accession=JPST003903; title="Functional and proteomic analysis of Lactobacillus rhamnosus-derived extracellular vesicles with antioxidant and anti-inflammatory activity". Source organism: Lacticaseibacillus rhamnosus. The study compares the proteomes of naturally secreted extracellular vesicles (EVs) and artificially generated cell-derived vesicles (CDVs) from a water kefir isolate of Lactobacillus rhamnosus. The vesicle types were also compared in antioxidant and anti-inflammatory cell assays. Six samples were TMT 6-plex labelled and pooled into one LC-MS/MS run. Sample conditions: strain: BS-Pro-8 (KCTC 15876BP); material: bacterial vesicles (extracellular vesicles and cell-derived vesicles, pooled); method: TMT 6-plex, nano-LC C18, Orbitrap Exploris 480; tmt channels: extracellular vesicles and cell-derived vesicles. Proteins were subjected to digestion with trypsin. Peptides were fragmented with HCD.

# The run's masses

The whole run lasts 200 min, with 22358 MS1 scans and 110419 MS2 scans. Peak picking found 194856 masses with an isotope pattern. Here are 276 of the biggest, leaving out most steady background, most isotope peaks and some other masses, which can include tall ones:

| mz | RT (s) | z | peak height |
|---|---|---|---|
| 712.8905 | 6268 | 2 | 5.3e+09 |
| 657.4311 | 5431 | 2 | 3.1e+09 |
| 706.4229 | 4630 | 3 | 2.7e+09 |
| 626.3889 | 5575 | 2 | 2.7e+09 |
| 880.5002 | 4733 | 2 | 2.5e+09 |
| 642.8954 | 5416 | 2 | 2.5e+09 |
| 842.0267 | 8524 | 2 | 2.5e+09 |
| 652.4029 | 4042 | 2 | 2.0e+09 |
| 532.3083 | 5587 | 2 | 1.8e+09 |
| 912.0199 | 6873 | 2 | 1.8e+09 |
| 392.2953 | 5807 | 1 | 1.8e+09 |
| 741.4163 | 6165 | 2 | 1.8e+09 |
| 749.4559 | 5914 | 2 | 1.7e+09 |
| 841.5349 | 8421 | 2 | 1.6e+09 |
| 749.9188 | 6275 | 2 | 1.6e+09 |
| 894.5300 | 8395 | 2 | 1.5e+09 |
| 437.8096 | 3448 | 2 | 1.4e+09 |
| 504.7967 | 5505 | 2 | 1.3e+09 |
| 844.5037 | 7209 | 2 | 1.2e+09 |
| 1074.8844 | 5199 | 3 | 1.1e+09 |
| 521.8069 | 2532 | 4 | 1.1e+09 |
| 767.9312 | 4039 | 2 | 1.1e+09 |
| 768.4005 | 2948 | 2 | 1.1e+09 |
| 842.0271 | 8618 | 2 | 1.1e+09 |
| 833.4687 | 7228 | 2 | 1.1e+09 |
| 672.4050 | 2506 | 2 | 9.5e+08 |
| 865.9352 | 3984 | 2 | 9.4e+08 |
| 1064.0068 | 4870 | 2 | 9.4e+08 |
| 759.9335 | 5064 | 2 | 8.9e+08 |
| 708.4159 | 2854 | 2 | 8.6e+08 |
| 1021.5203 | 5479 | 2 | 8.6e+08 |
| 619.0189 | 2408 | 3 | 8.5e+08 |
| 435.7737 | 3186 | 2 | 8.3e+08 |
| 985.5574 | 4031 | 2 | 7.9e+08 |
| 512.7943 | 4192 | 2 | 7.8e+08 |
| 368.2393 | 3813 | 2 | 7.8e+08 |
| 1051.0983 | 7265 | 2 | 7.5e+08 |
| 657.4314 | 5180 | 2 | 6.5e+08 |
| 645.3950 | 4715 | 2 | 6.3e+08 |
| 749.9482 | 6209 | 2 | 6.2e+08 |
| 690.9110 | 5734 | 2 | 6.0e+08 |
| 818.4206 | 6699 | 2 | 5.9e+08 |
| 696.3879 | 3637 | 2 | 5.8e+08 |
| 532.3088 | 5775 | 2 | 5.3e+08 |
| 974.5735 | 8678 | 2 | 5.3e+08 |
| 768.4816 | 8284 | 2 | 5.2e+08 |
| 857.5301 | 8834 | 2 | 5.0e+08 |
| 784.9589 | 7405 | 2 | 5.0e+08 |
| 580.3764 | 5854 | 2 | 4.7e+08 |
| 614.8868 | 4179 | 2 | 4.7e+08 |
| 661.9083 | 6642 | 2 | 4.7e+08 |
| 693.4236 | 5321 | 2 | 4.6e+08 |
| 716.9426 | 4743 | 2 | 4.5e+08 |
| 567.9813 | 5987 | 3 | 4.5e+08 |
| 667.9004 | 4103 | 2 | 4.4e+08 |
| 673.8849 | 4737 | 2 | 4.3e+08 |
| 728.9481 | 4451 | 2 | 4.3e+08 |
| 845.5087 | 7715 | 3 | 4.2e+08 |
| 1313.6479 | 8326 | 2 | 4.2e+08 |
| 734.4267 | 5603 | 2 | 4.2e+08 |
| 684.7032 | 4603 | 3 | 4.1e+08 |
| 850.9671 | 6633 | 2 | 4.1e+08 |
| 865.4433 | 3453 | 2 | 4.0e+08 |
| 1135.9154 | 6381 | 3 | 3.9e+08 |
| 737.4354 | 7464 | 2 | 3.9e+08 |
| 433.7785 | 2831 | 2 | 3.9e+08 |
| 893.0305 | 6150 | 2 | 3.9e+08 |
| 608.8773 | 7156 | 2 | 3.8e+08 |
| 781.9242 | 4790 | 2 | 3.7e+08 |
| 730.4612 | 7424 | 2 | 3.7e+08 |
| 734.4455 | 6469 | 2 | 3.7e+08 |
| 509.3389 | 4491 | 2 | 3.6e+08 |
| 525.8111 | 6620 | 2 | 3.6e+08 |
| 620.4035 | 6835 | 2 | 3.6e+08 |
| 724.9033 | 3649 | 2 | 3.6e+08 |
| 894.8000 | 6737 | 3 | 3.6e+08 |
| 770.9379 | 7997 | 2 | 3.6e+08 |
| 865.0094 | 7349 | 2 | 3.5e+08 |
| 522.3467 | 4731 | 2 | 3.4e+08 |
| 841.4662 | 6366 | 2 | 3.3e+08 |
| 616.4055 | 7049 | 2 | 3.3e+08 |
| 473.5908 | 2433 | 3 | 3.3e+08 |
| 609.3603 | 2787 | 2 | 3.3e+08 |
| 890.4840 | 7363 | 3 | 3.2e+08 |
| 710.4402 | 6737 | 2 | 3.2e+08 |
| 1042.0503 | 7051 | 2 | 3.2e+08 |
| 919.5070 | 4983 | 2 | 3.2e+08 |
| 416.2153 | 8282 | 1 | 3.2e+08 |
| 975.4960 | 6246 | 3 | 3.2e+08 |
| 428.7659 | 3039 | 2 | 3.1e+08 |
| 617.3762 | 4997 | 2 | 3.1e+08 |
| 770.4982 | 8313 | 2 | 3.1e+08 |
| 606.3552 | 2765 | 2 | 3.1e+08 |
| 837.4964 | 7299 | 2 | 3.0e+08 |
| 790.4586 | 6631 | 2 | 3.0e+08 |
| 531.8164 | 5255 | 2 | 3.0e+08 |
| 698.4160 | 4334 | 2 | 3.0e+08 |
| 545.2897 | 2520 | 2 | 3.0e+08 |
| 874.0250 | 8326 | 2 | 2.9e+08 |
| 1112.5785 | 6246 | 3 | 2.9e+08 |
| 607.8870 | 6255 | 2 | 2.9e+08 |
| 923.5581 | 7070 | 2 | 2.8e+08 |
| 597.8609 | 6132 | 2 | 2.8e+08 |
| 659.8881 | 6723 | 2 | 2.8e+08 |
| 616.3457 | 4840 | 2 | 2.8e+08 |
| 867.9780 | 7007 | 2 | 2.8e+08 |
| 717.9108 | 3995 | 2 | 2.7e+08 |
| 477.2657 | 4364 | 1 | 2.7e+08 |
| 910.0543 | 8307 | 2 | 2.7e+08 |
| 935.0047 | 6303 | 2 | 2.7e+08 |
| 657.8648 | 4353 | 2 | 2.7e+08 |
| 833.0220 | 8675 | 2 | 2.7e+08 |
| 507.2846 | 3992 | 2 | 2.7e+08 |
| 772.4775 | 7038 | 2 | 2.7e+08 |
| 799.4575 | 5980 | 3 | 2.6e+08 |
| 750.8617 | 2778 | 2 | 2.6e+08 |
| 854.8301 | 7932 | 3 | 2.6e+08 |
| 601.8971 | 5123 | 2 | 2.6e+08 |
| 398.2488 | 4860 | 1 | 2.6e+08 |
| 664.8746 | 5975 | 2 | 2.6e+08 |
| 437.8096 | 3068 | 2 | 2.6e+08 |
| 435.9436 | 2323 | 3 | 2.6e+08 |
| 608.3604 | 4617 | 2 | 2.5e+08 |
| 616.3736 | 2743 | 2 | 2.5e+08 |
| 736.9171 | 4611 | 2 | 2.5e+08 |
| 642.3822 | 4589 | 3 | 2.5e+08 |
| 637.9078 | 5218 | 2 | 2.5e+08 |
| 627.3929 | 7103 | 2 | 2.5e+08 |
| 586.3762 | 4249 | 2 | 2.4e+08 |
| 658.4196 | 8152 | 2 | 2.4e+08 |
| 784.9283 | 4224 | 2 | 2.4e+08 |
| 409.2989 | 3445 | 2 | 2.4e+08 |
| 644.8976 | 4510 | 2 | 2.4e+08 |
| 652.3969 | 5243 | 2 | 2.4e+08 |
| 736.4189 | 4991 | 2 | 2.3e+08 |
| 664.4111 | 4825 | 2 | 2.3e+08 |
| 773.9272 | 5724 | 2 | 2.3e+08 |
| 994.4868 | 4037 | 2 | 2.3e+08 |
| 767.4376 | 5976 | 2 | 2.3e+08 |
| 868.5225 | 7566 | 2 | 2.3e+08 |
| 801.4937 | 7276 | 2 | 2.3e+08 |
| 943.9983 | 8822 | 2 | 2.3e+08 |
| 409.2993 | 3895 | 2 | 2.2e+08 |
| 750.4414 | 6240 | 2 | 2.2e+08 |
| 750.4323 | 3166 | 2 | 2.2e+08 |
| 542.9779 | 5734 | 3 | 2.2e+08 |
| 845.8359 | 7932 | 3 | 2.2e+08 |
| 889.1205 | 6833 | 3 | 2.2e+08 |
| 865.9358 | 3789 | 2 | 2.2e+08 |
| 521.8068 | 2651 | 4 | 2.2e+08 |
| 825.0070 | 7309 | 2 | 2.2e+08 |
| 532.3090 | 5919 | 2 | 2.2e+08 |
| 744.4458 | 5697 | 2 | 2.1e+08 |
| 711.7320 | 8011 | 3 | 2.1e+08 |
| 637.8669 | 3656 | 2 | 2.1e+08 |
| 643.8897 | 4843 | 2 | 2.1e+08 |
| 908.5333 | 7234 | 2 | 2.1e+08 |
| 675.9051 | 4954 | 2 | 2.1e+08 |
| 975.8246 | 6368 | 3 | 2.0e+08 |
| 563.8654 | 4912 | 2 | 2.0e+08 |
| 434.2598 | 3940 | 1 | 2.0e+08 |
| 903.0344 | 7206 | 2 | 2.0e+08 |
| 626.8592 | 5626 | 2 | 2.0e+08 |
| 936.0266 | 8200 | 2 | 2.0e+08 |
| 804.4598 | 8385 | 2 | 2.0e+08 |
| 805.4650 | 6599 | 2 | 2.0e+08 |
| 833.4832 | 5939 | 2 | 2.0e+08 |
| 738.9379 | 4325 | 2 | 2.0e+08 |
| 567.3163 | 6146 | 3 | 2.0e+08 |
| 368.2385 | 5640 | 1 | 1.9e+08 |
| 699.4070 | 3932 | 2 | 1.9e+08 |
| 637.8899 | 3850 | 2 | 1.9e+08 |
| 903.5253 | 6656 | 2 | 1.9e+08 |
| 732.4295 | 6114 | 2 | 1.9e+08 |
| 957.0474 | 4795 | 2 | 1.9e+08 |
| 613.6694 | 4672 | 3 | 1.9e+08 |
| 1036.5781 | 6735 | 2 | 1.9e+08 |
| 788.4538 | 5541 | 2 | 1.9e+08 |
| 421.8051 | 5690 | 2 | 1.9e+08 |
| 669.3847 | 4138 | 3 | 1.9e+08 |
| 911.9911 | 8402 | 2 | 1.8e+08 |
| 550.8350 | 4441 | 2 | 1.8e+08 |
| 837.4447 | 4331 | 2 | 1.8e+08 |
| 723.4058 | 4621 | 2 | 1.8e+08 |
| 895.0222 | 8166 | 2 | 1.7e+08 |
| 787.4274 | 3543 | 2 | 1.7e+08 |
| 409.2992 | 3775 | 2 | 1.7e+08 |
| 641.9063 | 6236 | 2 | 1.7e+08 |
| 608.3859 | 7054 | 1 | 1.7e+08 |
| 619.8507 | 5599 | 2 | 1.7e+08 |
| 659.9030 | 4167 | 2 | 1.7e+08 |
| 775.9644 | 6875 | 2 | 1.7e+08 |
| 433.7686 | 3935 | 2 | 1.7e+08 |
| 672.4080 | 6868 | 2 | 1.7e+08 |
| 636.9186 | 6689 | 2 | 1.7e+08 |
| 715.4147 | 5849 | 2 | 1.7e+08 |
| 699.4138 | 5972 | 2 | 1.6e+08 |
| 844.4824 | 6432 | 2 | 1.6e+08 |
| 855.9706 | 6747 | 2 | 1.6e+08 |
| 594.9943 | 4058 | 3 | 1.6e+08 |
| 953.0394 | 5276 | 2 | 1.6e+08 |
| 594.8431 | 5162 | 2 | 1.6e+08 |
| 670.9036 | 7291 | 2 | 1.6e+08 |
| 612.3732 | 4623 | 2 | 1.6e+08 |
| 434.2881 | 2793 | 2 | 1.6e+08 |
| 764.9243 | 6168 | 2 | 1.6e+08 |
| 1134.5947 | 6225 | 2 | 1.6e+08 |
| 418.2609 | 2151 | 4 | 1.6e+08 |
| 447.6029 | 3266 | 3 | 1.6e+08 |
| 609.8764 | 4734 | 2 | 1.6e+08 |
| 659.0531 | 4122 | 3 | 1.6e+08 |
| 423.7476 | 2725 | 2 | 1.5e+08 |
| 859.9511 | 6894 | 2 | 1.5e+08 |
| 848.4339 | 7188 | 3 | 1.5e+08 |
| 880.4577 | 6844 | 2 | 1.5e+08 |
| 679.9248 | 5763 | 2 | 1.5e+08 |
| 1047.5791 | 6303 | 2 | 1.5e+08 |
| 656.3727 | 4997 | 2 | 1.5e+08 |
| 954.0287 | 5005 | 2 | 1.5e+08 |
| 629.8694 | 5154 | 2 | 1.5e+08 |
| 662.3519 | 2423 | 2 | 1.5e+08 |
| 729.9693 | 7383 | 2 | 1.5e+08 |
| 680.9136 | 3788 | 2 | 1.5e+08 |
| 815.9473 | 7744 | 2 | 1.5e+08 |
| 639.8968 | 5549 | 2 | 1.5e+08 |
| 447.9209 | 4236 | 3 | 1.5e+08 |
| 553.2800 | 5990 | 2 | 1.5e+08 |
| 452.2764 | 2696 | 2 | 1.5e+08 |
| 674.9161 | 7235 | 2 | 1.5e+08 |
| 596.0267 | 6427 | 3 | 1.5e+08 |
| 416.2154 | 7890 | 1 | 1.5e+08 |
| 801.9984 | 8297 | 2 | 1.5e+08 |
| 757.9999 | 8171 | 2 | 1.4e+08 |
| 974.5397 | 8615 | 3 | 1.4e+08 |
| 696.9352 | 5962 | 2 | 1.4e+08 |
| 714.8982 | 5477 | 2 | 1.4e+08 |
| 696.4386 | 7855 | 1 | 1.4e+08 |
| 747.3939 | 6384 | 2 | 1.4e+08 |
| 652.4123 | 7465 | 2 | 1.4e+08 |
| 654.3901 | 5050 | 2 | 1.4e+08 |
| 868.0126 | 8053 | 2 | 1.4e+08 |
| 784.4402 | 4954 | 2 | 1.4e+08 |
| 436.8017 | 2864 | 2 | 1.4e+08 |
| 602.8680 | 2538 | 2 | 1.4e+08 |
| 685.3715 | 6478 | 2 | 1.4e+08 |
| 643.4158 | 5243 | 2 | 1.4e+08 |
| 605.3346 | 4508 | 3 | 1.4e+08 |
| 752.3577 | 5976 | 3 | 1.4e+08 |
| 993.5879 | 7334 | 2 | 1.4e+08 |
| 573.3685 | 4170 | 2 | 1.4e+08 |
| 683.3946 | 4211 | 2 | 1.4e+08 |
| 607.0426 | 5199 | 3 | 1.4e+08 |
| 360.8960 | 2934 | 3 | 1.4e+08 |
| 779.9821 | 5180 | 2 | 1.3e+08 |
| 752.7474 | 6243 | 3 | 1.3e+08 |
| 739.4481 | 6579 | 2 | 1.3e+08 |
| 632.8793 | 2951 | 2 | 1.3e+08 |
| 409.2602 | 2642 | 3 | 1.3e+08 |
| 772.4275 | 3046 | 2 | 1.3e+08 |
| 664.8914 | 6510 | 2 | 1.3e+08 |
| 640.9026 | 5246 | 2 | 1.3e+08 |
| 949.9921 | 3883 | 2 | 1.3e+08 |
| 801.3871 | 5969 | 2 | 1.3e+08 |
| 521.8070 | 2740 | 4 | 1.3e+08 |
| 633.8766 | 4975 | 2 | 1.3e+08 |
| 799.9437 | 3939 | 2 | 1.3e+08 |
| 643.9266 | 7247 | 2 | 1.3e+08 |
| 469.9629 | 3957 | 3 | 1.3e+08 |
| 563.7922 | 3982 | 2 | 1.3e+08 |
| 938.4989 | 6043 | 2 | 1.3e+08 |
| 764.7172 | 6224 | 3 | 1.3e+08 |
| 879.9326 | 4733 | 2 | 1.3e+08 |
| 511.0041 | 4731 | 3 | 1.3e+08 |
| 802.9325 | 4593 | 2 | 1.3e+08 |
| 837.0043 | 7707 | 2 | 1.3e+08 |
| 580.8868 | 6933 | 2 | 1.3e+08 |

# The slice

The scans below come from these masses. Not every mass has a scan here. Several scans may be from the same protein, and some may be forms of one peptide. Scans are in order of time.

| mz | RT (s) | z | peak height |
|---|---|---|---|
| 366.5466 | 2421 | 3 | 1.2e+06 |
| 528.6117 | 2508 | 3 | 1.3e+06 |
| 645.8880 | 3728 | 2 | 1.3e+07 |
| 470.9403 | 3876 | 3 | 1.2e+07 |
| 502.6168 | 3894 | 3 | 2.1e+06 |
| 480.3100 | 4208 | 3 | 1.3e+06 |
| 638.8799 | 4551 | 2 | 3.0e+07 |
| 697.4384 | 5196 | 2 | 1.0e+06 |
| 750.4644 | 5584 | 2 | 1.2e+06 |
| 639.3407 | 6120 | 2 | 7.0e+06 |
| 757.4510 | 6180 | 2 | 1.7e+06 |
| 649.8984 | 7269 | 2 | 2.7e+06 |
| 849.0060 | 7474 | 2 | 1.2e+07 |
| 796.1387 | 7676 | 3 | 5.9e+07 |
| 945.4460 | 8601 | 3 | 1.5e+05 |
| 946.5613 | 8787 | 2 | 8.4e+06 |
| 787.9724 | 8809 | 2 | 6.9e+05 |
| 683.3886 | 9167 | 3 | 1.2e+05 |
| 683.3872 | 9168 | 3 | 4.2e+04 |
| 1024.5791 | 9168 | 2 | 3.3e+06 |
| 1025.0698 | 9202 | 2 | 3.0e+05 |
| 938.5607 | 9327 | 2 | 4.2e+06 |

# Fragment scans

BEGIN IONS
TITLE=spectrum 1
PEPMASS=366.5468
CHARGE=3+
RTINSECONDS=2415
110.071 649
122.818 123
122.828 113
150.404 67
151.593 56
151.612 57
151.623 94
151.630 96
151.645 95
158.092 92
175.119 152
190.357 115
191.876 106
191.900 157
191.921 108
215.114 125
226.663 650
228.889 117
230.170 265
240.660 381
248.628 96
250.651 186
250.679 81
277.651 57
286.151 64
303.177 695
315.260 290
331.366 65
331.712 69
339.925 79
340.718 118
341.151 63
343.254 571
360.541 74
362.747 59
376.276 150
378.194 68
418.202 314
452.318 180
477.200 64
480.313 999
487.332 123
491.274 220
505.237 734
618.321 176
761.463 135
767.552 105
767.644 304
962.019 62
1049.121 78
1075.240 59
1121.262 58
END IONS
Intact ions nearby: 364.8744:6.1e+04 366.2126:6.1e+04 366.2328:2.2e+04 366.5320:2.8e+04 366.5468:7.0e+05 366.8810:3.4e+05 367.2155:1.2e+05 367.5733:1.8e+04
Ranking: {"(+229.16)-LHLSDAGR": 0.95}
Protein: LysR family transcriptional regulator (CYJ91_02170, A0AAP8J1A4)
Interpreted peaks:
* 175.119 = y1
* 303.177 = y3
* 418.202 = y4
* 505.237 = y5
* 618.321 = y6
* 378.194 = y7^2
* 343.254 = b1
* 480.313 = b2
* 240.660 = b2^2
* 340.718 = b4^2
* 158.092 = y1-NH3
* 215.114 = y2-NH3
* 286.151 = y3-NH3
* 331.712 = b4-H2O^2
* 315.260 = a1
* 452.318 = a2
* 360.541 = prec-H2O^3
* 110.071 = immonium H
* 230.170 = intact tag

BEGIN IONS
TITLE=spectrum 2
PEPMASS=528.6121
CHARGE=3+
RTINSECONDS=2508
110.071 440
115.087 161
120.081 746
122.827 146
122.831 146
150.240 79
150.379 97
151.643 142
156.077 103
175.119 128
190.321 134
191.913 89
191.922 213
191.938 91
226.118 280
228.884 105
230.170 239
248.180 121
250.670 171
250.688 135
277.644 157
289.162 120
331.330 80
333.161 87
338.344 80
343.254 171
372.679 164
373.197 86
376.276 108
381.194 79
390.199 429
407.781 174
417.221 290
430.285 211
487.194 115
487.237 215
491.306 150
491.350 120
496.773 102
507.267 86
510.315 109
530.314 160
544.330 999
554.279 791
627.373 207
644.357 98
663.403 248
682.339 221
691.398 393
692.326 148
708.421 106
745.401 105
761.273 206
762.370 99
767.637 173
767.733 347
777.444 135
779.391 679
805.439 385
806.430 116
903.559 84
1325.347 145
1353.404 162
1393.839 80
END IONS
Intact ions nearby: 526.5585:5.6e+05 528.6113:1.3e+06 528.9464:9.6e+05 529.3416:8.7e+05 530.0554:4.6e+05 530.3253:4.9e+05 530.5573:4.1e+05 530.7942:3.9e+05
Ranking: {"(+229.16)-ISNFNPQHQNR": 0.99}
Protein: Magnesium transporter (BWR10_04085, A0AAX0K2W2)
Interpreted peaks:
* 175.119 = y1
* 289.162 = y2
* 417.221 = y3
* 554.279 = y4
* 277.644 = y4^2
* 682.339 = y5
* 779.391 = y6
* 390.199 = y6^2
* 343.254 = b1
* 430.285 = b2
* 544.330 = b3
* 691.398 = b4
* 805.439 = b5
* 333.161 = y5-NH3^2
* 762.370 = y6-NH3
* 663.403 = a4
* 777.444 = a5
* 226.118 = int(PQ)
* 110.071 = immonium H
* 120.081 = immonium F
* 230.170 = intact tag

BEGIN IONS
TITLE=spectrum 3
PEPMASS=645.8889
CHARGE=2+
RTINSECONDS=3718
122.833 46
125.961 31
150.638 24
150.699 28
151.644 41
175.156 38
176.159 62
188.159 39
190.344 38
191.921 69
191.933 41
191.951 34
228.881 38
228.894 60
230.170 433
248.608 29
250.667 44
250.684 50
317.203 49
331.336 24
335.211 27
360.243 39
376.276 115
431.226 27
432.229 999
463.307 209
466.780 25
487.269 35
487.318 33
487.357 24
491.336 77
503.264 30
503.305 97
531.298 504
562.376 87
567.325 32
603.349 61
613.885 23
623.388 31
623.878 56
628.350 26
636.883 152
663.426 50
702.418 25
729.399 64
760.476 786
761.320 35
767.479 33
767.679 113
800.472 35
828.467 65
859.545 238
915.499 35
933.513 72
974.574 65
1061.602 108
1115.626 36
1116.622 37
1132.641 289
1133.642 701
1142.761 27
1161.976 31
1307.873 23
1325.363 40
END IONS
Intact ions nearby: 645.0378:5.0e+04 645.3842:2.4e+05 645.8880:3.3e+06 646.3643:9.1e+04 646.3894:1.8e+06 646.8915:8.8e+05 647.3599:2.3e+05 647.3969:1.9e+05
Ranking: {"(+229.16)-SDVPTVSK(+229.16)": 0.99}
Protein: Large-conductance mechanosensitive channel (mscL, A0A171JA73)
Interpreted peaks:
* 376.276 = y1
* 463.307 = y2
* 562.376 = y3
* 663.426 = y4
* 760.476 = y5
* 859.545 = y6
* 974.574 = y7
* 317.203 = b1
* 432.229 = b2
* 531.298 = b3
* 628.350 = b4
* 729.399 = b5
* 828.467 = b6
* 915.499 = b7
* 503.305 = a3
* 800.472 = a6
* 636.883 = prec-H2O^2
* 230.170 = intact tag

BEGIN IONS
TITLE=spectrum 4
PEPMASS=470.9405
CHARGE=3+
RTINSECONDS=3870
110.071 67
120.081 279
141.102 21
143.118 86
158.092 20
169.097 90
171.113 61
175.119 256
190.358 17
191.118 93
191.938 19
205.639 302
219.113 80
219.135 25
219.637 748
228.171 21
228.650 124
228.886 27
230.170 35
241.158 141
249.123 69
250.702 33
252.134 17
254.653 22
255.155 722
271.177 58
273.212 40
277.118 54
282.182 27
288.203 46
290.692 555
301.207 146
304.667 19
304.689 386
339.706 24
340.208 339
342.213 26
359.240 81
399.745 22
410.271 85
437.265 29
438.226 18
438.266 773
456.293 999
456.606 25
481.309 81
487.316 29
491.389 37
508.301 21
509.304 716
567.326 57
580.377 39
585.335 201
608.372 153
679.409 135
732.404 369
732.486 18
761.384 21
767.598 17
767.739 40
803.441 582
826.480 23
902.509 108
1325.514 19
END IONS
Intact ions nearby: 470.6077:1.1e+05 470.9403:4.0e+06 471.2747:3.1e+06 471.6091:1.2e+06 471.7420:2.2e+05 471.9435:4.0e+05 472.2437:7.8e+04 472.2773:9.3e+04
Ranking: {"(+229.16)-AHAVAFEPAIR": 0.99}
Protein: LysR family transcriptional regulator (CYJ91_02170, A0AAP8J1A4)
Interpreted peaks:
* 175.119 = y1
* 288.203 = y2
* 359.240 = y3
* 456.293 = y4
* 228.650 = y4^2
* 585.335 = y5
* 732.404 = y6
* 803.441 = y7
* 902.509 = y8
* 301.207 = b1
* 438.266 = b2
* 219.637 = b2^2
* 509.304 = b3
* 255.155 = b3^2
* 608.372 = b4
* 304.689 = b4^2
* 679.409 = b5
* 340.208 = b5^2
* 826.480 = b6
* 158.092 = y1-NH3
* 271.177 = y2-NH3
* 342.213 = y3-NH3
* 567.326 = y5-H2O
* 273.212 = a1
* 410.271 = a2
* 481.309 = a3
* 580.377 = a4
* 141.102 = int(PA-CO)
* 143.118 = int(AV-CO)
* 169.097 = int(PA)
* 171.113 = int(AV)
* 191.118 = int(AF-CO)
* 219.113 = int(AF)
* 249.123 = int(FE-CO)
* 277.118 = int(FE)
* 282.182 = int(PAI)
* 110.071 = immonium H
* 120.081 = immonium F
* 230.170 = intact tag

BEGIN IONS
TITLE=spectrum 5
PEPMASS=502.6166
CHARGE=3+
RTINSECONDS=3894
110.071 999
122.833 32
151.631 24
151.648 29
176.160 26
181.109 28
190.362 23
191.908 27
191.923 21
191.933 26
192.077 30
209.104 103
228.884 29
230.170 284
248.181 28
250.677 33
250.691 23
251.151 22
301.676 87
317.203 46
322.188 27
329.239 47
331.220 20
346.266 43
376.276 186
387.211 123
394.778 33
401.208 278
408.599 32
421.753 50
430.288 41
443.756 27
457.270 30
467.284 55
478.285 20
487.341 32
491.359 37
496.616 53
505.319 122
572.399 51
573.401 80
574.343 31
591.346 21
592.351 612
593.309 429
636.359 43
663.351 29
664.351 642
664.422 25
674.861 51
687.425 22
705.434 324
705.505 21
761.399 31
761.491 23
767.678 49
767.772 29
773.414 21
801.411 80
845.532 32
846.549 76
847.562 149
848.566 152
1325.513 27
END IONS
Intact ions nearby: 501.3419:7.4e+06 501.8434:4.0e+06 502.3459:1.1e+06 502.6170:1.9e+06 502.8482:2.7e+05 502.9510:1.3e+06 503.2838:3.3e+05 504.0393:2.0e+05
Ranking: {"(+229.16)-TFDAHLSEK(+229.16)": 0.99}
Protein: LysR family transcriptional regulator (CYJ91_02170, A0AAP8J1A4)
Interpreted peaks:
* 376.276 = y1
* 505.319 = y2
* 592.351 = y3
* 705.434 = y4
* 421.753 = y5^2
* 457.270 = y6^2
* 331.220 = b1
* 478.285 = b2
* 593.309 = b3
* 664.351 = b4
* 801.411 = b5
* 401.208 = b5^2
* 574.343 = y3-H2O
* 687.425 = y4-H2O
* 636.359 = a4
* 773.414 = a5
* 496.616 = prec-H2O^3
* 181.109 = int(AH-CO)
* 209.104 = int(AH)
* 251.151 = int(HL)
* 322.188 = int(AHL)
* 110.071 = immonium H
* 230.170 = intact tag

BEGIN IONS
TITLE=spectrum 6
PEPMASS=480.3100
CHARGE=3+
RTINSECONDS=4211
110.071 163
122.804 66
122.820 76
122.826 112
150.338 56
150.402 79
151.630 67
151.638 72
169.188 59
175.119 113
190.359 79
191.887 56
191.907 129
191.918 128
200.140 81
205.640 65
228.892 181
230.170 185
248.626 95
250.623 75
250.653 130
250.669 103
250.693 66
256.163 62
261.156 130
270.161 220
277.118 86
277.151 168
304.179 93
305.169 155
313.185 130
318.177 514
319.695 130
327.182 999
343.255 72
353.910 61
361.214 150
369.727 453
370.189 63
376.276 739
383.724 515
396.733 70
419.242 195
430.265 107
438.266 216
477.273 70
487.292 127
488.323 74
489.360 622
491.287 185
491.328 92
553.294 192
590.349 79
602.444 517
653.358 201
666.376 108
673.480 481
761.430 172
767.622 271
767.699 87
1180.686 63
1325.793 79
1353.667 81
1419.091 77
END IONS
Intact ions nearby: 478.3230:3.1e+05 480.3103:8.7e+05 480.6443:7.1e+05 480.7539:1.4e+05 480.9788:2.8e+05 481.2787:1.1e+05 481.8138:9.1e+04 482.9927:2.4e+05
Ranking: {"(+229.16)-AHTNIALIK(+229.16)": 0.99}
Protein: diphosphomevalonate decarboxylase (mvaD, A0AAP8J322)
Interpreted peaks:
* 376.276 = y1
* 489.360 = y2
* 602.444 = y3
* 673.480 = y4
* 438.266 = b2
* 270.161 = b3^2
* 653.358 = b4
* 327.182 = b4^2
* 383.724 = b5^2
* 419.242 = b6^2
* 261.156 = b3-H2O^2
* 318.177 = b4-H2O^2
* 110.071 = immonium H
* 230.170 = intact tag

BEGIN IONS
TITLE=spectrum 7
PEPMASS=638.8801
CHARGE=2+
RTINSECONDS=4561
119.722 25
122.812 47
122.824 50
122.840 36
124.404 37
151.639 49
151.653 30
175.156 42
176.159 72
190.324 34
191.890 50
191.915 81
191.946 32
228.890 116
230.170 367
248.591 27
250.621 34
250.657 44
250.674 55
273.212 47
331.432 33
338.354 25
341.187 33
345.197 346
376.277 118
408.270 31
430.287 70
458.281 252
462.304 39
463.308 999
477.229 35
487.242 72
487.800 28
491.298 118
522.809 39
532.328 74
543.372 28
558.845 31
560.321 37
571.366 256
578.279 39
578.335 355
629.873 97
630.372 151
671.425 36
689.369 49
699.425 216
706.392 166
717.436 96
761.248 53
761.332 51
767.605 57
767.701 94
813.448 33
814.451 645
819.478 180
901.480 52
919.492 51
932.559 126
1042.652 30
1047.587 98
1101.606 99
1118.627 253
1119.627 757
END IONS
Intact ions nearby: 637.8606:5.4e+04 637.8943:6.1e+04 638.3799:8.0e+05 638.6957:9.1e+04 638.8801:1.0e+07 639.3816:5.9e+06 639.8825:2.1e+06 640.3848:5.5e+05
Ranking: {"(+229.16)-DLLQN(+0.98)SK(+229.16)": 0.99}
Protein: Large-conductance mechanosensitive channel (mscL, A0A171JA73)
Interpreted peaks:
* 376.277 = y1
* 463.308 = y2
* 578.335 = y3
* 706.392 = y4
* 819.478 = y5
* 932.559 = y6
* 345.197 = b1
* 458.281 = b2
* 571.366 = b3
* 699.425 = b4
* 814.451 = b5
* 901.480 = b6
* 560.321 = y3-H2O
* 689.369 = y4-NH3
* 430.287 = a2
* 543.372 = a3
* 671.425 = a4
* 629.873 = prec-H2O^2
* 630.372 = prec-NH3^2
* 230.170 = intact tag

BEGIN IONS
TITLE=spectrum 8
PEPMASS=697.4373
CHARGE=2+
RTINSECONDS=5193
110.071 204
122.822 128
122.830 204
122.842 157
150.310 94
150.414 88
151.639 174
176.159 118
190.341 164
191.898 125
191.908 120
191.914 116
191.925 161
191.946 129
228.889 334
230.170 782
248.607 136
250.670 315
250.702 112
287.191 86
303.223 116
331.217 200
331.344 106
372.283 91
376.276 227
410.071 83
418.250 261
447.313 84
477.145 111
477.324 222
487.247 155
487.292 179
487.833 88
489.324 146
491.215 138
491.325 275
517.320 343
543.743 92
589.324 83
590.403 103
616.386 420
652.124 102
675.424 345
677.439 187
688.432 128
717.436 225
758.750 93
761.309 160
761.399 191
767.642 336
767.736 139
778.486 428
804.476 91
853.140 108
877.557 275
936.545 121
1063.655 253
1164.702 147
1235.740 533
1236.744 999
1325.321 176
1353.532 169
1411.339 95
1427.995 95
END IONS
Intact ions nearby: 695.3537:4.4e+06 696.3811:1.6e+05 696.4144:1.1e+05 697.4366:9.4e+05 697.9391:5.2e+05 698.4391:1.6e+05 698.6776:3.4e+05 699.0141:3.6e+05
Ranking: {"(+229.16)-TSVVTSLTK(+229.16)": 0.99}
Protein: Large-conductance mechanosensitive channel (mscL, A0A171JA73)
Interpreted peaks:
* 376.276 = y1
* 477.324 = y2
* 590.403 = y3
* 677.439 = y4
* 778.486 = y5
* 877.557 = y6
* 1063.655 = y8
* 331.217 = b1
* 418.250 = b2
* 517.320 = b3
* 616.386 = b4
* 717.436 = b5
* 804.476 = b6
* 303.223 = a1
* 489.324 = a3
* 688.432 = prec-H2O^2
* 230.170 = intact tag

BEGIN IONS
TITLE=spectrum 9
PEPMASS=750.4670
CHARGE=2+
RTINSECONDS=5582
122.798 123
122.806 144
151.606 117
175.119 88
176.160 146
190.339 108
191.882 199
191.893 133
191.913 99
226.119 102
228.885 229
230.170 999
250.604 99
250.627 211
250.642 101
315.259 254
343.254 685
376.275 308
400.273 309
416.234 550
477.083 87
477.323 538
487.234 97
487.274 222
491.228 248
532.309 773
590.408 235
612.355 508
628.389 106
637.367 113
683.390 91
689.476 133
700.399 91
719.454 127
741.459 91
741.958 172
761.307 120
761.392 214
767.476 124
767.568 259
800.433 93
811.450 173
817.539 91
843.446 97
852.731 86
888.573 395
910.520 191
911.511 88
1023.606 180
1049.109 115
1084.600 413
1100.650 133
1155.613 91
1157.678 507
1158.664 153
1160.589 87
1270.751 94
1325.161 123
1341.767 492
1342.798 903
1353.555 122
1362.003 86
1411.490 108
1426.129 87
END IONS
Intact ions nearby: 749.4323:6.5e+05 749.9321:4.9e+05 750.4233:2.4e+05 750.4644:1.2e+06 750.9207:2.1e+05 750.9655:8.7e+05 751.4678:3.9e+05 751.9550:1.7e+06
Ranking: {"(+229.16)-LGPDAQVITK(+229.16)": 0.99}
Protein: diphosphomevalonate decarboxylase (mvaD, A0AAP8J322)
Interpreted peaks:
* 376.275 = y1
* 477.323 = y2
* 590.408 = y3
* 689.476 = y4
* 817.539 = y5
* 888.573 = y6
* 1100.650 = y8
* 1157.678 = y9
* 343.254 = b1
* 400.273 = b2
* 612.355 = b4
* 683.390 = b5
* 811.450 = b6
* 910.520 = b7
* 1023.606 = b8
* 315.259 = a1
* 741.459 = prec-H2O^2
* 230.170 = intact tag

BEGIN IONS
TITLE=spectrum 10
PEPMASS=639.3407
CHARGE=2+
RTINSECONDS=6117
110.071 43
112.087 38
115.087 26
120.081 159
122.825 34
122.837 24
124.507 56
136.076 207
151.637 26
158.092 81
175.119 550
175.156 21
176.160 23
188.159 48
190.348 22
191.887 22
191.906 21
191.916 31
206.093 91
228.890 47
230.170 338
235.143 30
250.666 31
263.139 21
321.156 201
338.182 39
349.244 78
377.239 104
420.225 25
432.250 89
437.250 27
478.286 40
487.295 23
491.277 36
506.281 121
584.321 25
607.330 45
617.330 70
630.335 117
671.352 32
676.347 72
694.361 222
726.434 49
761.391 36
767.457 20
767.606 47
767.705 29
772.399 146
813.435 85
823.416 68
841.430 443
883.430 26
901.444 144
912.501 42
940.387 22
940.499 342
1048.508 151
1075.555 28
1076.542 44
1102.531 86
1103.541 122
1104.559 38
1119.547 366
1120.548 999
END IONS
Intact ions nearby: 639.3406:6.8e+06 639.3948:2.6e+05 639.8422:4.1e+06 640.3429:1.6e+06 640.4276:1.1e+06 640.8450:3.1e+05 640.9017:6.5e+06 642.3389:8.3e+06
Ranking: {"(+229.16)-FETSFVYR": 0.99}
Protein: LysR family transcriptional regulator (CYJ91_02170, A0AAP8J1A4)
Interpreted peaks:
* 175.119 = y1
* 338.182 = y2
* 437.250 = y3
* 584.321 = y4
* 671.352 = y5
* 772.399 = y6
* 901.444 = y7
* 377.239 = b1
* 506.281 = b2
* 607.330 = b3
* 694.361 = b4
* 841.430 = b5
* 940.499 = b6
* 158.092 = y1-NH3
* 321.156 = y2-NH3
* 420.225 = y3-NH3
* 883.430 = y7-H2O
* 676.347 = b4-H2O
* 823.416 = b5-H2O
* 349.244 = a1
* 478.286 = a2
* 813.435 = a5
* 912.501 = a6
* 630.335 = prec-H2O^2
* 235.143 = int(VY-CO)
* 263.139 = int(VY)
* 112.087 = immonium R-NH3
* 120.081 = immonium F
* 136.076 = immonium Y
* 230.170 = intact tag

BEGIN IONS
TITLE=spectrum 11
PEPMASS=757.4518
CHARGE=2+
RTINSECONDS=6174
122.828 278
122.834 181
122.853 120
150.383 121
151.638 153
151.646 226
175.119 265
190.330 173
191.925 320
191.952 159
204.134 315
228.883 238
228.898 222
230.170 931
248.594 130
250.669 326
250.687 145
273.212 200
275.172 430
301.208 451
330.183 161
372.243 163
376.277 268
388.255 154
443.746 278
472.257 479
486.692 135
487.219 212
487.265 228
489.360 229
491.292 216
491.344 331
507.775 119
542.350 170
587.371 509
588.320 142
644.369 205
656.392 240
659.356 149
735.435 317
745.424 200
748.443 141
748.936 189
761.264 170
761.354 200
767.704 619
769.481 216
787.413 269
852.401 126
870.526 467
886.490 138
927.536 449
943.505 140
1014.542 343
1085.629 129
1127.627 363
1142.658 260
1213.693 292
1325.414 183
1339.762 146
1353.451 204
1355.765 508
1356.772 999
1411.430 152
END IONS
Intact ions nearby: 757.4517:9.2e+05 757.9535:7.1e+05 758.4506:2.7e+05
Ranking: {"(+229.16)-AAGLNLTPTALSR": 0.99}
Protein: diphosphomevalonate decarboxylase (mvaD, A0AAP8J322)
Interpreted peaks:
* 175.119 = y1
* 644.369 = y6
* 745.424 = y7
* 1085.629 = y10
* 1142.658 = y11
* 1213.693 = y12
* 301.208 = b1
* 372.243 = b2
* 542.350 = b4
* 656.392 = b5
* 769.481 = b6
* 870.526 = b7
* 1339.762 = b12
* 273.212 = a1
* 748.443 = prec-H2O^2
* 748.936 = prec-NH3^2
* 230.170 = intact tag

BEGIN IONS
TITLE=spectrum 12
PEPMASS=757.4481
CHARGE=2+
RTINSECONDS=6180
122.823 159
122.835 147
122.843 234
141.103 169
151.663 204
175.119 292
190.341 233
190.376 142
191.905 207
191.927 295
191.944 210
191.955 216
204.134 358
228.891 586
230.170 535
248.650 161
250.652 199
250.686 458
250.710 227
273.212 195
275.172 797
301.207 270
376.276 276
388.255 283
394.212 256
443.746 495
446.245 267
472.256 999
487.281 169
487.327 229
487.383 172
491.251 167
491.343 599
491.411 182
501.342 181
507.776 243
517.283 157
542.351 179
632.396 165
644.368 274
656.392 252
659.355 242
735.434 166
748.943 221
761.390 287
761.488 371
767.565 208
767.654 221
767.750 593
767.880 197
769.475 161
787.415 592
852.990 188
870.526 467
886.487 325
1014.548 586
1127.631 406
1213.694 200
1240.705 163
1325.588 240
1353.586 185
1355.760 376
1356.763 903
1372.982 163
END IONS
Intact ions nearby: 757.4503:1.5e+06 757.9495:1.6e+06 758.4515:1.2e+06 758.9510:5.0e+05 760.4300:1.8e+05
The same precursor as scan 11 and at about the same time. Recurring here: that scan's b1, b4, b5, b6, b7, y1, y6 and y12.
Ranking: {"(+229.16)-AAGLNLTPTALSR": 0.90}
Protein: diphosphomevalonate decarboxylase (mvaD, A0AAP8J322)
Interpreted peaks:
* 175.119 = y1
* 644.368 = y6
* 1213.694 = y12
* 301.207 = b1
* 542.351 = b4
* 656.392 = b5
* 769.475 = b6
* 870.526 = b7
* 273.212 = a1
* 748.943 = prec-NH3^2
* 230.170 = intact tag

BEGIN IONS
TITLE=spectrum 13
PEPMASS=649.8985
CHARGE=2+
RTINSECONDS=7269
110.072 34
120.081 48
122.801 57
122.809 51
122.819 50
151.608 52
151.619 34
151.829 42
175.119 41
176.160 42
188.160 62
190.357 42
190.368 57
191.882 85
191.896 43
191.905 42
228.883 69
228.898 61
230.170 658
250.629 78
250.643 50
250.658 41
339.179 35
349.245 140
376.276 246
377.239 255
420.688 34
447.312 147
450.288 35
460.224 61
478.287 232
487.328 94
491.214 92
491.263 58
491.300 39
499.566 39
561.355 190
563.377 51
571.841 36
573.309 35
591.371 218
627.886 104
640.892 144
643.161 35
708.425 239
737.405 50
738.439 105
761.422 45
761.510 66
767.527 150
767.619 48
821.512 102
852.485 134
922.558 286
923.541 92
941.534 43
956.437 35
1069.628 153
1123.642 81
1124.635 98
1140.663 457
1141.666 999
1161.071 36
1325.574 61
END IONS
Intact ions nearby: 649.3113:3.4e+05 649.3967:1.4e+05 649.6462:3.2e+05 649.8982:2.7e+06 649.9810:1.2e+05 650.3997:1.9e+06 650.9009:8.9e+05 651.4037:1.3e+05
Ranking: {"(+229.16)-FTLFNAK(+229.16)": 0.99}
Protein: Large-conductance mechanosensitive channel (mscL, A0A171JA73)
Interpreted peaks:
* 376.276 = y1
* 447.312 = y2
* 561.355 = y3
* 708.425 = y4
* 821.512 = y5
* 922.558 = y6
* 377.239 = b1
* 478.287 = b2
* 591.371 = b3
* 738.439 = b4
* 852.485 = b5
* 349.245 = a1
* 450.288 = a2
* 563.377 = a3
* 640.892 = prec-H2O^2
* 120.081 = immonium F
* 230.170 = intact tag

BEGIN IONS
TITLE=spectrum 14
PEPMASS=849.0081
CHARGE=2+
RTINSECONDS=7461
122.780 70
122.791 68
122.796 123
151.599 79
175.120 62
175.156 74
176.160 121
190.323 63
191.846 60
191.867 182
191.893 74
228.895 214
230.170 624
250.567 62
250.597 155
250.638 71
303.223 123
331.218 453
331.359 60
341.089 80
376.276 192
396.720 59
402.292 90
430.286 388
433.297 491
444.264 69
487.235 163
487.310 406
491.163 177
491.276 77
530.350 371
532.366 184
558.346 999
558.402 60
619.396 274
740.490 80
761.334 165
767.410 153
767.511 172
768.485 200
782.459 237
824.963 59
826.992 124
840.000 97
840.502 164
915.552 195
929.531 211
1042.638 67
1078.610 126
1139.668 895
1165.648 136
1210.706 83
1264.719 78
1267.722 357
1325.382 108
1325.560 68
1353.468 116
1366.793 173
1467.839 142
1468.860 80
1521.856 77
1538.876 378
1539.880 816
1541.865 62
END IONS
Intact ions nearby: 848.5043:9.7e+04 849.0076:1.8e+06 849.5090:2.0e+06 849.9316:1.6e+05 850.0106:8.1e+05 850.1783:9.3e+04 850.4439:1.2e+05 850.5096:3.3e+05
Ranking: {"(+229.16)-TVGAPLFYSVGK(+229.16)": 0.99}
Protein: LysR family transcriptional regulator (CYJ91_02170, A0AAP8J1A4)
Interpreted peaks:
* 376.276 = y1
* 433.297 = y2
* 532.366 = y3
* 619.396 = y4
* 782.459 = y5
* 929.531 = y6
* 1139.668 = y8
* 1210.706 = y9
* 1267.722 = y10
* 1366.793 = y11
* 331.218 = b1
* 430.286 = b2
* 487.310 = b3
* 558.346 = b4
* 768.485 = b6
* 915.552 = b7
* 1078.610 = b8
* 1165.648 = b9
* 1264.719 = b10
* 303.223 = a1
* 402.292 = a2
* 530.350 = a4
* 740.490 = a6
* 840.000 = prec-H2O^2
* 840.502 = prec-NH3^2
* 230.170 = intact tag

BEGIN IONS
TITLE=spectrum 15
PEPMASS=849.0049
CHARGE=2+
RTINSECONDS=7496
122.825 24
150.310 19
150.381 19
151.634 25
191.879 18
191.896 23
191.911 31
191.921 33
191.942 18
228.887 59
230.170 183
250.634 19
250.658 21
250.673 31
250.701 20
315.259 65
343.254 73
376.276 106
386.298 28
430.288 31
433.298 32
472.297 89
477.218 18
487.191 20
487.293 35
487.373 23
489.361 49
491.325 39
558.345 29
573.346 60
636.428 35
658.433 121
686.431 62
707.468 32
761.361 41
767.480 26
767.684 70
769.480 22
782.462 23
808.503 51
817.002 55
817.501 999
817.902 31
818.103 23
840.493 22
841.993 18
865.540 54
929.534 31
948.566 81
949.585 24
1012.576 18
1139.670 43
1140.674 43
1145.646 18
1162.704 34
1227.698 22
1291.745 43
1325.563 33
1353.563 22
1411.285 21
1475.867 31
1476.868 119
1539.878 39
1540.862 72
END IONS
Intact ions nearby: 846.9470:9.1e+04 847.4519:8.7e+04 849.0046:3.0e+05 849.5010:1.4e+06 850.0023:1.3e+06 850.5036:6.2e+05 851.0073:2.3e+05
Same precursor as scan 14. The peaks in common include scan 14's b2, b4, y1, y2, y5, y6 and y8.
Ranking: {"(+229.16)-TVGAPLFYSVGK(+229.16)": 0.90}
Protein: LysR family transcriptional regulator (CYJ91_02170, A0AAP8J1A4)
Interpreted peaks:
* 376.276 = y1
* 433.298 = y2
* 782.462 = y5
* 929.534 = y6
* 1139.670 = y8
* 430.288 = b2
* 558.345 = b4
* 840.493 = prec-NH3^2
* 230.170 = intact tag
* 1140.674 = y8 iso1

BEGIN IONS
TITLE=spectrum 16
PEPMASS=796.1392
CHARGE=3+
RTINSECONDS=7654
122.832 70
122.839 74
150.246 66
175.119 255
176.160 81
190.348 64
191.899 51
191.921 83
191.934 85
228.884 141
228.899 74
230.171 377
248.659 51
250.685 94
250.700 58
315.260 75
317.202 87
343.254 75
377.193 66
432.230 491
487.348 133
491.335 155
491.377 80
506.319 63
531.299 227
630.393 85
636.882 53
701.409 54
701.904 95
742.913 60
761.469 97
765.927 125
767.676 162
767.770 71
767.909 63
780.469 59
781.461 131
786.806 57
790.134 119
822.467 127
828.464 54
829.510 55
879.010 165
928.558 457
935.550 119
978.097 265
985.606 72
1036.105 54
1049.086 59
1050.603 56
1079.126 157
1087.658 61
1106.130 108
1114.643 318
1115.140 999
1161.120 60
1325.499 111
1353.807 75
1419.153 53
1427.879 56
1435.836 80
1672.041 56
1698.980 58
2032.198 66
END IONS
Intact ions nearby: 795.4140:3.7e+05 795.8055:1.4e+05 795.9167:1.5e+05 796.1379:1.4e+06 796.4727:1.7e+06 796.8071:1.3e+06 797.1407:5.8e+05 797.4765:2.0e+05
Compared with scan 3, the neutral mass is about 1095.63 Da heavier. The peaks in common include scan 3's b1, b2, b3 and b6.
Ranking: {"(+229.16)-SDVPTVSK(+229.16)EELLLTQIR": 0.99}
Protein: Large-conductance mechanosensitive channel (mscL, A0A171JA73)
Interpreted peaks:
* 175.119 = y1
* 630.393 = y5
* 985.606 = y8
* 1114.643 = y9
* 829.510 = y12^2
* 928.558 = y14^2
* 978.097 = y15^2
* 317.202 = b1
* 432.230 = b2
* 531.299 = b3
* 828.464 = b6
* 636.882 = b8^2
* 701.409 = b9^2
* 765.927 = b10^2
* 822.467 = b11^2
* 879.010 = b12^2
* 935.550 = b13^2
* 790.134 = prec-H2O^3
* 230.171 = intact tag

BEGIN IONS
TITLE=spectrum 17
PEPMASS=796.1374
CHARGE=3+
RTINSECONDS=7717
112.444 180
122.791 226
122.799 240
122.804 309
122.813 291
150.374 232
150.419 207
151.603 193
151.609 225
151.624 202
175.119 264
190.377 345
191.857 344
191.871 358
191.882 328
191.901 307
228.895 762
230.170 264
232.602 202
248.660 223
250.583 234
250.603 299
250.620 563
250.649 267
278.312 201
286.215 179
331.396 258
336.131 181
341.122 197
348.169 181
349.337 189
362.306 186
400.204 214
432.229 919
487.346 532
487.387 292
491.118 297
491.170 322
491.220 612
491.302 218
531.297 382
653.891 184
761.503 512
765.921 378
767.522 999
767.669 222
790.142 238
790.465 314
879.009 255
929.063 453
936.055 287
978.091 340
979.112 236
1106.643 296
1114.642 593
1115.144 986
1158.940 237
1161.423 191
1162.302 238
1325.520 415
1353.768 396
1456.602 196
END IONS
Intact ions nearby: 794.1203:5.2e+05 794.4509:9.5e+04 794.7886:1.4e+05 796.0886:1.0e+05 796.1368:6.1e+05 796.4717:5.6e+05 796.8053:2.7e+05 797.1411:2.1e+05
The same precursor as scan 16. Recurring here: scan 16's b2, b3, b10^2, b12^2, y1, y9 and y15^2.
Ranking: {"(+229.16)-SDVPTVSK(+229.16)EELLLTQIR": 0.90}
Protein: Large-conductance mechanosensitive channel (mscL, A0A171JA73)
Interpreted peaks:
* 175.119 = y1
* 1114.642 = y9
* 978.091 = y15^2
* 432.229 = b2
* 531.297 = b3
* 765.921 = b10^2
* 879.009 = b12^2
* 1106.643 = b16^2
* 790.465 = prec-NH3^3
* 230.170 = intact tag

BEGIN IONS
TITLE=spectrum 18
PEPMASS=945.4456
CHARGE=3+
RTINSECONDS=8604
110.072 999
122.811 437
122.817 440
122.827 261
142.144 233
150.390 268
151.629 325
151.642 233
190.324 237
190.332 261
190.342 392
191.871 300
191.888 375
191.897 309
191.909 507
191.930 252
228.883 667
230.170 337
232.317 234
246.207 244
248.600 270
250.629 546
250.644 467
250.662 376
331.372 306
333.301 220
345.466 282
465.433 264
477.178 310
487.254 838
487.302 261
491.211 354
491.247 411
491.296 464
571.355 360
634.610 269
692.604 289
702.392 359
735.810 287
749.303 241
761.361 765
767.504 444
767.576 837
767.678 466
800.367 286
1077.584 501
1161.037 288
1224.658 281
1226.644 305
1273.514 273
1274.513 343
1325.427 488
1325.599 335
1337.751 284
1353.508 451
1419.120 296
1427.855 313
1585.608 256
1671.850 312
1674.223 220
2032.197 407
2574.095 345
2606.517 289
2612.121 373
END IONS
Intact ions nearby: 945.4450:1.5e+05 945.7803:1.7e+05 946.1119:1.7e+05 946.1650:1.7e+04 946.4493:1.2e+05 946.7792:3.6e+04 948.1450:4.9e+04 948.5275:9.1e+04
Ranking: {"(+229.16)-YEYDEDNDSHLFIFDMPVVTR": 0.90}
Protein: Magnesium transporter (BWR10_04085, A0AAX0K2W2)
Interpreted peaks:
* 571.355 = y5
* 702.392 = y6
* 1077.584 = y9
* 1224.658 = y10
* 1337.751 = y11
* 800.367 = b4
* 1273.514 = b8
* 749.303 = b10^2
* 110.072 = immonium H
* 230.170 = intact tag
* 1274.513 = b8 iso1

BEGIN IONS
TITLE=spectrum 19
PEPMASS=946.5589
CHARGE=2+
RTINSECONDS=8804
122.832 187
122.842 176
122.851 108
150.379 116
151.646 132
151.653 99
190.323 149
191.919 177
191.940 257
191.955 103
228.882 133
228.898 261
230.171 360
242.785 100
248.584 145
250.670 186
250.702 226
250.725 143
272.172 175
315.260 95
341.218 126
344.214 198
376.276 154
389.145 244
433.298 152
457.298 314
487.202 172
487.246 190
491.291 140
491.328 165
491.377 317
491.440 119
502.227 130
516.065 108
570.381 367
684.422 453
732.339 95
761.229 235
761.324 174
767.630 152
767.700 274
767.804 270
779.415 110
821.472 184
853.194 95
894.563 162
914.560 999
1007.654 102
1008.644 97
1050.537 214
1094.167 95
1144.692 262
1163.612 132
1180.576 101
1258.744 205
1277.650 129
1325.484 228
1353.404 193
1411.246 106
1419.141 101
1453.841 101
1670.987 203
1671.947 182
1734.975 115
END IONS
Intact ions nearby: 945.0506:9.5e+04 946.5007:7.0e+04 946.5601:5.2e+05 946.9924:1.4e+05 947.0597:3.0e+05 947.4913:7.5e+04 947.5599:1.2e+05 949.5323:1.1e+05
Ranking: {"(+229.16)-NLINPIISM(+15.99)FAGK(+229.16)": 0.99}
Protein: Large-conductance mechanosensitive channel (mscL, A0A171JA73)
Interpreted peaks:
* 376.276 = y1
* 433.298 = y2
* 344.214 = b1
* 457.298 = b2
* 570.381 = b3
* 684.422 = b4
* 894.563 = b6
* 1007.654 = b7
* 821.472 = y6-CH4SO
* 1144.692 = y9-CH4SO
* 1258.744 = y10-CH4SO
* 914.560 = prec-CH4SO^2
* 230.171 = intact tag

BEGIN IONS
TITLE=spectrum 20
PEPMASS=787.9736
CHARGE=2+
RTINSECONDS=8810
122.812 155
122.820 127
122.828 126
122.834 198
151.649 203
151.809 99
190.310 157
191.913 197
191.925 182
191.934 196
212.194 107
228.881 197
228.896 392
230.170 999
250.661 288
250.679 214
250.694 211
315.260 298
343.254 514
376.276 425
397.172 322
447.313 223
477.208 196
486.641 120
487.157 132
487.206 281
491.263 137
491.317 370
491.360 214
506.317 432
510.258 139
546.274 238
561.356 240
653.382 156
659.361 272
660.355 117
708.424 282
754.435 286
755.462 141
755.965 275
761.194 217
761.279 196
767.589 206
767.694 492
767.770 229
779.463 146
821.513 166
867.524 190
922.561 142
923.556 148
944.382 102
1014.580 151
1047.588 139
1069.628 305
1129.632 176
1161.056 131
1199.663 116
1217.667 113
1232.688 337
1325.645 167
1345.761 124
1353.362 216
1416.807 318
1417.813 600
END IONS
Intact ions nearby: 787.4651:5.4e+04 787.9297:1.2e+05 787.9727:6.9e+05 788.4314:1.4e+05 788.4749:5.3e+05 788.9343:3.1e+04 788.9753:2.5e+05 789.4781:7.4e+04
Compared with scan 13, the neutral mass is about 276.15 Da heavier. Shared peaks include scan 13's y1, y2, y3, y4, y5 and y6. Shifted by that mass: scan 13's b1 to 653.382 (b3 here), b2 to 754.435 (b4 here), b3 to 867.524 (b5 here), b4 to 1014.580 (b6 here).
Ranking: {"(+229.16)-LYFTLFNAK(+229.16)": 0.99}
Protein: Large-conductance mechanosensitive channel (mscL, A0A171JA73)
Interpreted peaks:
* 376.276 = y1
* 447.313 = y2
* 561.356 = y3
* 708.424 = y4
* 821.513 = y5
* 922.561 = y6
* 1069.628 = y7
* 1232.688 = y8
* 343.254 = b1
* 506.317 = b2
* 653.382 = b3
* 754.435 = b4
* 867.524 = b5
* 1014.580 = b6
* 1199.663 = b8
* 315.260 = a1
* 779.463 = prec-NH3^2
* 230.170 = intact tag
* 923.556 = y6 iso1

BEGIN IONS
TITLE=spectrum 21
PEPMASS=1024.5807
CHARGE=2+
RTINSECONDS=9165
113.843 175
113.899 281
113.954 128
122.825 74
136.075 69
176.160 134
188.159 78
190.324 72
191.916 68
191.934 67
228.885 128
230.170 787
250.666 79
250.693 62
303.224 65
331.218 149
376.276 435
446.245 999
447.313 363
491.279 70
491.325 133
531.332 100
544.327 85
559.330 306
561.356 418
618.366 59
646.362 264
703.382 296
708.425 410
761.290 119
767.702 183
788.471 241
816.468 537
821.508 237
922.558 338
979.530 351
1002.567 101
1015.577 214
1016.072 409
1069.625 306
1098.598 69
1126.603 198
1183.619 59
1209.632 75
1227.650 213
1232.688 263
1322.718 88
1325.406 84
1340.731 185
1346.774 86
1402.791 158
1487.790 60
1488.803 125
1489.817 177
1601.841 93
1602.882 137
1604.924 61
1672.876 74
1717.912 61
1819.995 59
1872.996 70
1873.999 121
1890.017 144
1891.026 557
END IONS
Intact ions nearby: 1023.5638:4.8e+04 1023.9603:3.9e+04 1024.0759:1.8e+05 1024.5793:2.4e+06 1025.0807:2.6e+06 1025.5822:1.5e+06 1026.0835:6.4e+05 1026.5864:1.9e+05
Relative to scan 20, this peptide measures about 473.21 Da heavier. The peaks in common include scan 20's y1, y2, y3, y4, y5, y6, y7 and y8. Shifted by that mass: that scan's b1 to 816.468 (b6 here), b2 to 979.530 (b7 here), b3 to 1126.603 (b8 here), b4 to 1227.650 (b9 here), b5 to 1340.731 (b10 here).
Ranking: {"(+229.16)-TDLSGLYFTLFNAK(+229.16)": 0.99}
Protein: Large-conductance mechanosensitive channel (mscL, A0A171JA73)
Interpreted peaks:
* 376.276 = y1
* 447.313 = y2
* 561.356 = y3
* 708.425 = y4
* 821.508 = y5
* 922.558 = y6
* 1069.625 = y7
* 1232.688 = y8
* 1402.791 = y10
* 1489.817 = y11
* 331.218 = b1
* 446.245 = b2
* 559.330 = b3
* 646.362 = b4
* 703.382 = b5
* 816.468 = b6
* 979.530 = b7
* 1126.603 = b8
* 1227.650 = b9
* 1340.731 = b10
* 1487.790 = b11
* 1601.841 = b12
* 1672.876 = b13
* 544.327 = y3-NH3
* 1209.632 = b9-H2O
* 1322.718 = b10-H2O
* 303.224 = a1
* 531.332 = a3
* 618.366 = a4
* 788.471 = a6
* 1098.598 = a8
* 1015.577 = prec-H2O^2
* 1016.072 = prec-NH3^2
* 136.075 = immonium Y
* 230.170 = intact tag

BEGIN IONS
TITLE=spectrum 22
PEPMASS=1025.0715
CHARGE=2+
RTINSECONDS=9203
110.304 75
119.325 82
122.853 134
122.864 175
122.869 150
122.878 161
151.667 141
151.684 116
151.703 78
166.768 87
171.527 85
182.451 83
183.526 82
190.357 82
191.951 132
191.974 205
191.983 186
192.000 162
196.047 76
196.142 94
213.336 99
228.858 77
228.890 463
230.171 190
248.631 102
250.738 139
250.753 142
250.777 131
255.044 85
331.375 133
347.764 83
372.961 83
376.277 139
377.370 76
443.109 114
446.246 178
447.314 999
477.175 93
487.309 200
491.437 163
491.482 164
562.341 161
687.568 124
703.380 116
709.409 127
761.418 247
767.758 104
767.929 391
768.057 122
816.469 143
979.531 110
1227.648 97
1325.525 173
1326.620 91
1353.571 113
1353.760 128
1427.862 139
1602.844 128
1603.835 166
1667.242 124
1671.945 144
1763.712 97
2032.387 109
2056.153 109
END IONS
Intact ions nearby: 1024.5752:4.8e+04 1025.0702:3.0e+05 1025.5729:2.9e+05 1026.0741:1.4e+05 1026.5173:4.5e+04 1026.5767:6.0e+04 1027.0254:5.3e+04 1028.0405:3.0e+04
Compared with scan 21, this peptide measures about 0.98 Da heavier. Shared peaks include scan 21's b2, b5, b6, b7, b9, y1 and y2. Shifted by that mass: that scan's y3 to 562.341, y4 to 709.409.
Ranking: {"(+229.16)-TDLSGLYFTLFN(+0.98)AK(+229.16)": 0.99}
Protein: Large-conductance mechanosensitive channel (mscL, A0A171JA73)
Interpreted peaks:
* 376.277 = y1
* 447.314 = y2
* 562.341 = y3
* 709.409 = y4
* 446.246 = b2
* 703.380 = b5
* 816.469 = b6
* 979.531 = b7
* 1227.648 = b9
* 230.171 = intact tag

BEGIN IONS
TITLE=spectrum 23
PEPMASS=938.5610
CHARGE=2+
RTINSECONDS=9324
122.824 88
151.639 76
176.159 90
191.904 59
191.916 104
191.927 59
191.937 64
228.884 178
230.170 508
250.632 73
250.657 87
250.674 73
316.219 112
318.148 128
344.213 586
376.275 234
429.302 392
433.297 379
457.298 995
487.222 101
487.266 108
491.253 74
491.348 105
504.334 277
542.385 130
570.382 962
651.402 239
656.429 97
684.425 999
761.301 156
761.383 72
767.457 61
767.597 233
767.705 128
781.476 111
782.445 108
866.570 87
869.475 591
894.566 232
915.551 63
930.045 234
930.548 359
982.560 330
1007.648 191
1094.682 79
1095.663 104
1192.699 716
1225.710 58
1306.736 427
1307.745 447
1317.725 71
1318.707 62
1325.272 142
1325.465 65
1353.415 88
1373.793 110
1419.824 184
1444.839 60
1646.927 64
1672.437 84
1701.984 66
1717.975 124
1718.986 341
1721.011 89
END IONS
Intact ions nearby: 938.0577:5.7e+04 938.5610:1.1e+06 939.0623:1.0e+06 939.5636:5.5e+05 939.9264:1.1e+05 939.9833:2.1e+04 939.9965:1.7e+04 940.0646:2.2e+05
Compared with scan 19, this peptide measures about 16.00 Da lighter. The peaks in common include that scan's b1, b2, b3, b4, b6, b7, y1 and y2.
Ranking: {"(+229.16)-NLINPIISMFAGK(+229.16)": 0.99}
Protein: Large-conductance mechanosensitive channel (mscL, A0A171JA73)
Interpreted peaks:
* 376.275 = y1
* 433.297 = y2
* 504.334 = y3
* 651.402 = y4
* 782.445 = y5
* 869.475 = y6
* 982.560 = y7
* 1192.699 = y9
* 1306.736 = y10
* 1419.824 = y11
* 344.213 = b1
* 457.298 = b2
* 570.382 = b3
* 684.425 = b4
* 781.476 = b5
* 894.566 = b6
* 1007.648 = b7
* 1094.682 = b8
* 1225.710 = b9
* 316.219 = a1
* 429.302 = a2
* 542.385 = a3
* 656.429 = a4
* 866.570 = a6
* 930.045 = prec-NH3^2
* 230.170 = intact tag
* 930.548 = prec-NH3^2 iso1
* 1307.745 = y10 iso1

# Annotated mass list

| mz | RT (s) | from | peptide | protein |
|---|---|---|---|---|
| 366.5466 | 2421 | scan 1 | (+229.16)-LHLSDAGR | LysR family transcriptional regulator (A0AAP8J1A4) |
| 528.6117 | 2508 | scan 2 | (+229.16)-ISNFNPQHQNR | Magnesium transporter (A0AAX0K2W2) |
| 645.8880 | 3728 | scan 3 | (+229.16)-SDVPTVSK(+229.16) | mscL |
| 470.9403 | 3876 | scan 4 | (+229.16)-AHAVAFEPAIR | LysR family transcriptional regulator (A0AAP8J1A4) |
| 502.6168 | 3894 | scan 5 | (+229.16)-TFDAHLSEK(+229.16) | LysR family transcriptional regulator (A0AAP8J1A4) |
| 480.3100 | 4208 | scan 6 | (+229.16)-AHTNIALIK(+229.16) | mvaD |
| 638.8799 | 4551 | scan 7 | (+229.16)-DLLQN(+0.98)SK(+229.16) | mscL |
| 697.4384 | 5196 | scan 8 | (+229.16)-TSVVTSLTK(+229.16) | mscL |
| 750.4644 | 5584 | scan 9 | (+229.16)-LGPDAQVITK(+229.16) | mvaD |
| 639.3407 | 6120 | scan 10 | (+229.16)-FETSFVYR | LysR family transcriptional regulator (A0AAP8J1A4) |
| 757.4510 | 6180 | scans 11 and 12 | (+229.16)-AAGLNLTPTALSR | mvaD |
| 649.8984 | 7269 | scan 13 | (+229.16)-FTLFNAK(+229.16) | mscL |
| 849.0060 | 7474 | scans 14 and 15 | (+229.16)-TVGAPLFYSVGK(+229.16) | LysR family transcriptional regulator (A0AAP8J1A4) |
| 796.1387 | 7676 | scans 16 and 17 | (+229.16)-SDVPTVSK(+229.16)EELLLTQIR | mscL |
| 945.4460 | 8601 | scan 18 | (+229.16)-YEYDEDNDSHLFIFDMPVVTR | Magnesium transporter (A0AAX0K2W2) |
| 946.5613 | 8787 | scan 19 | (+229.16)-NLINPIISM(+15.99)FAGK(+229.16) | mscL |
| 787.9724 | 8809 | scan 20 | (+229.16)-LYFTLFNAK(+229.16) | mscL |
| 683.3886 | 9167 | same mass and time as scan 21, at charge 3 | (+229.16)-TDLSGLYFTLFNAK(+229.16) | mscL |
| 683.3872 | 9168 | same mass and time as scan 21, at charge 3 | (+229.16)-TDLSGLYFTLFNAK(+229.16) | mscL |
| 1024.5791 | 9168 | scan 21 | (+229.16)-TDLSGLYFTLFNAK(+229.16) | mscL |
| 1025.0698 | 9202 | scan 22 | (+229.16)-TDLSGLYFTLFN(+0.98)AK(+229.16) | mscL |
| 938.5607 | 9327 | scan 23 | (+229.16)-NLINPIISMFAGK(+229.16) | mscL |

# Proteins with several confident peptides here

- Scans 1, 4, 5, 10, 14 and 15: 5 peptides of LysR family transcriptional regulator (CYJ91_02170, A0AAP8J1A4). These scans cover residues 50-61, 63-70, 266-284 and 299-307 of its 322 residues.
- Scans 2 and 18: 2 peptides of Magnesium transporter (BWR10_04085, A0AAX0K2W2). These scans cover residues 62-82 and 123-133 of its 315 residues.
- Scans 3, 7, 8, 13, 16, 17, 19, 20, 21, 22 and 23: 8 peptides of Large-conductance mechanosensitive channel (mscL, A0A171JA73). These scans cover residues 28-63 and 99-122 of its 122 residues.
- Scans 6, 9, 11 and 12: 3 peptides of diphosphomevalonate decarboxylase (mvaD, A0AAP8J322). These scans cover residues 7-15, 116-128 and 311-320 of its 334 residues.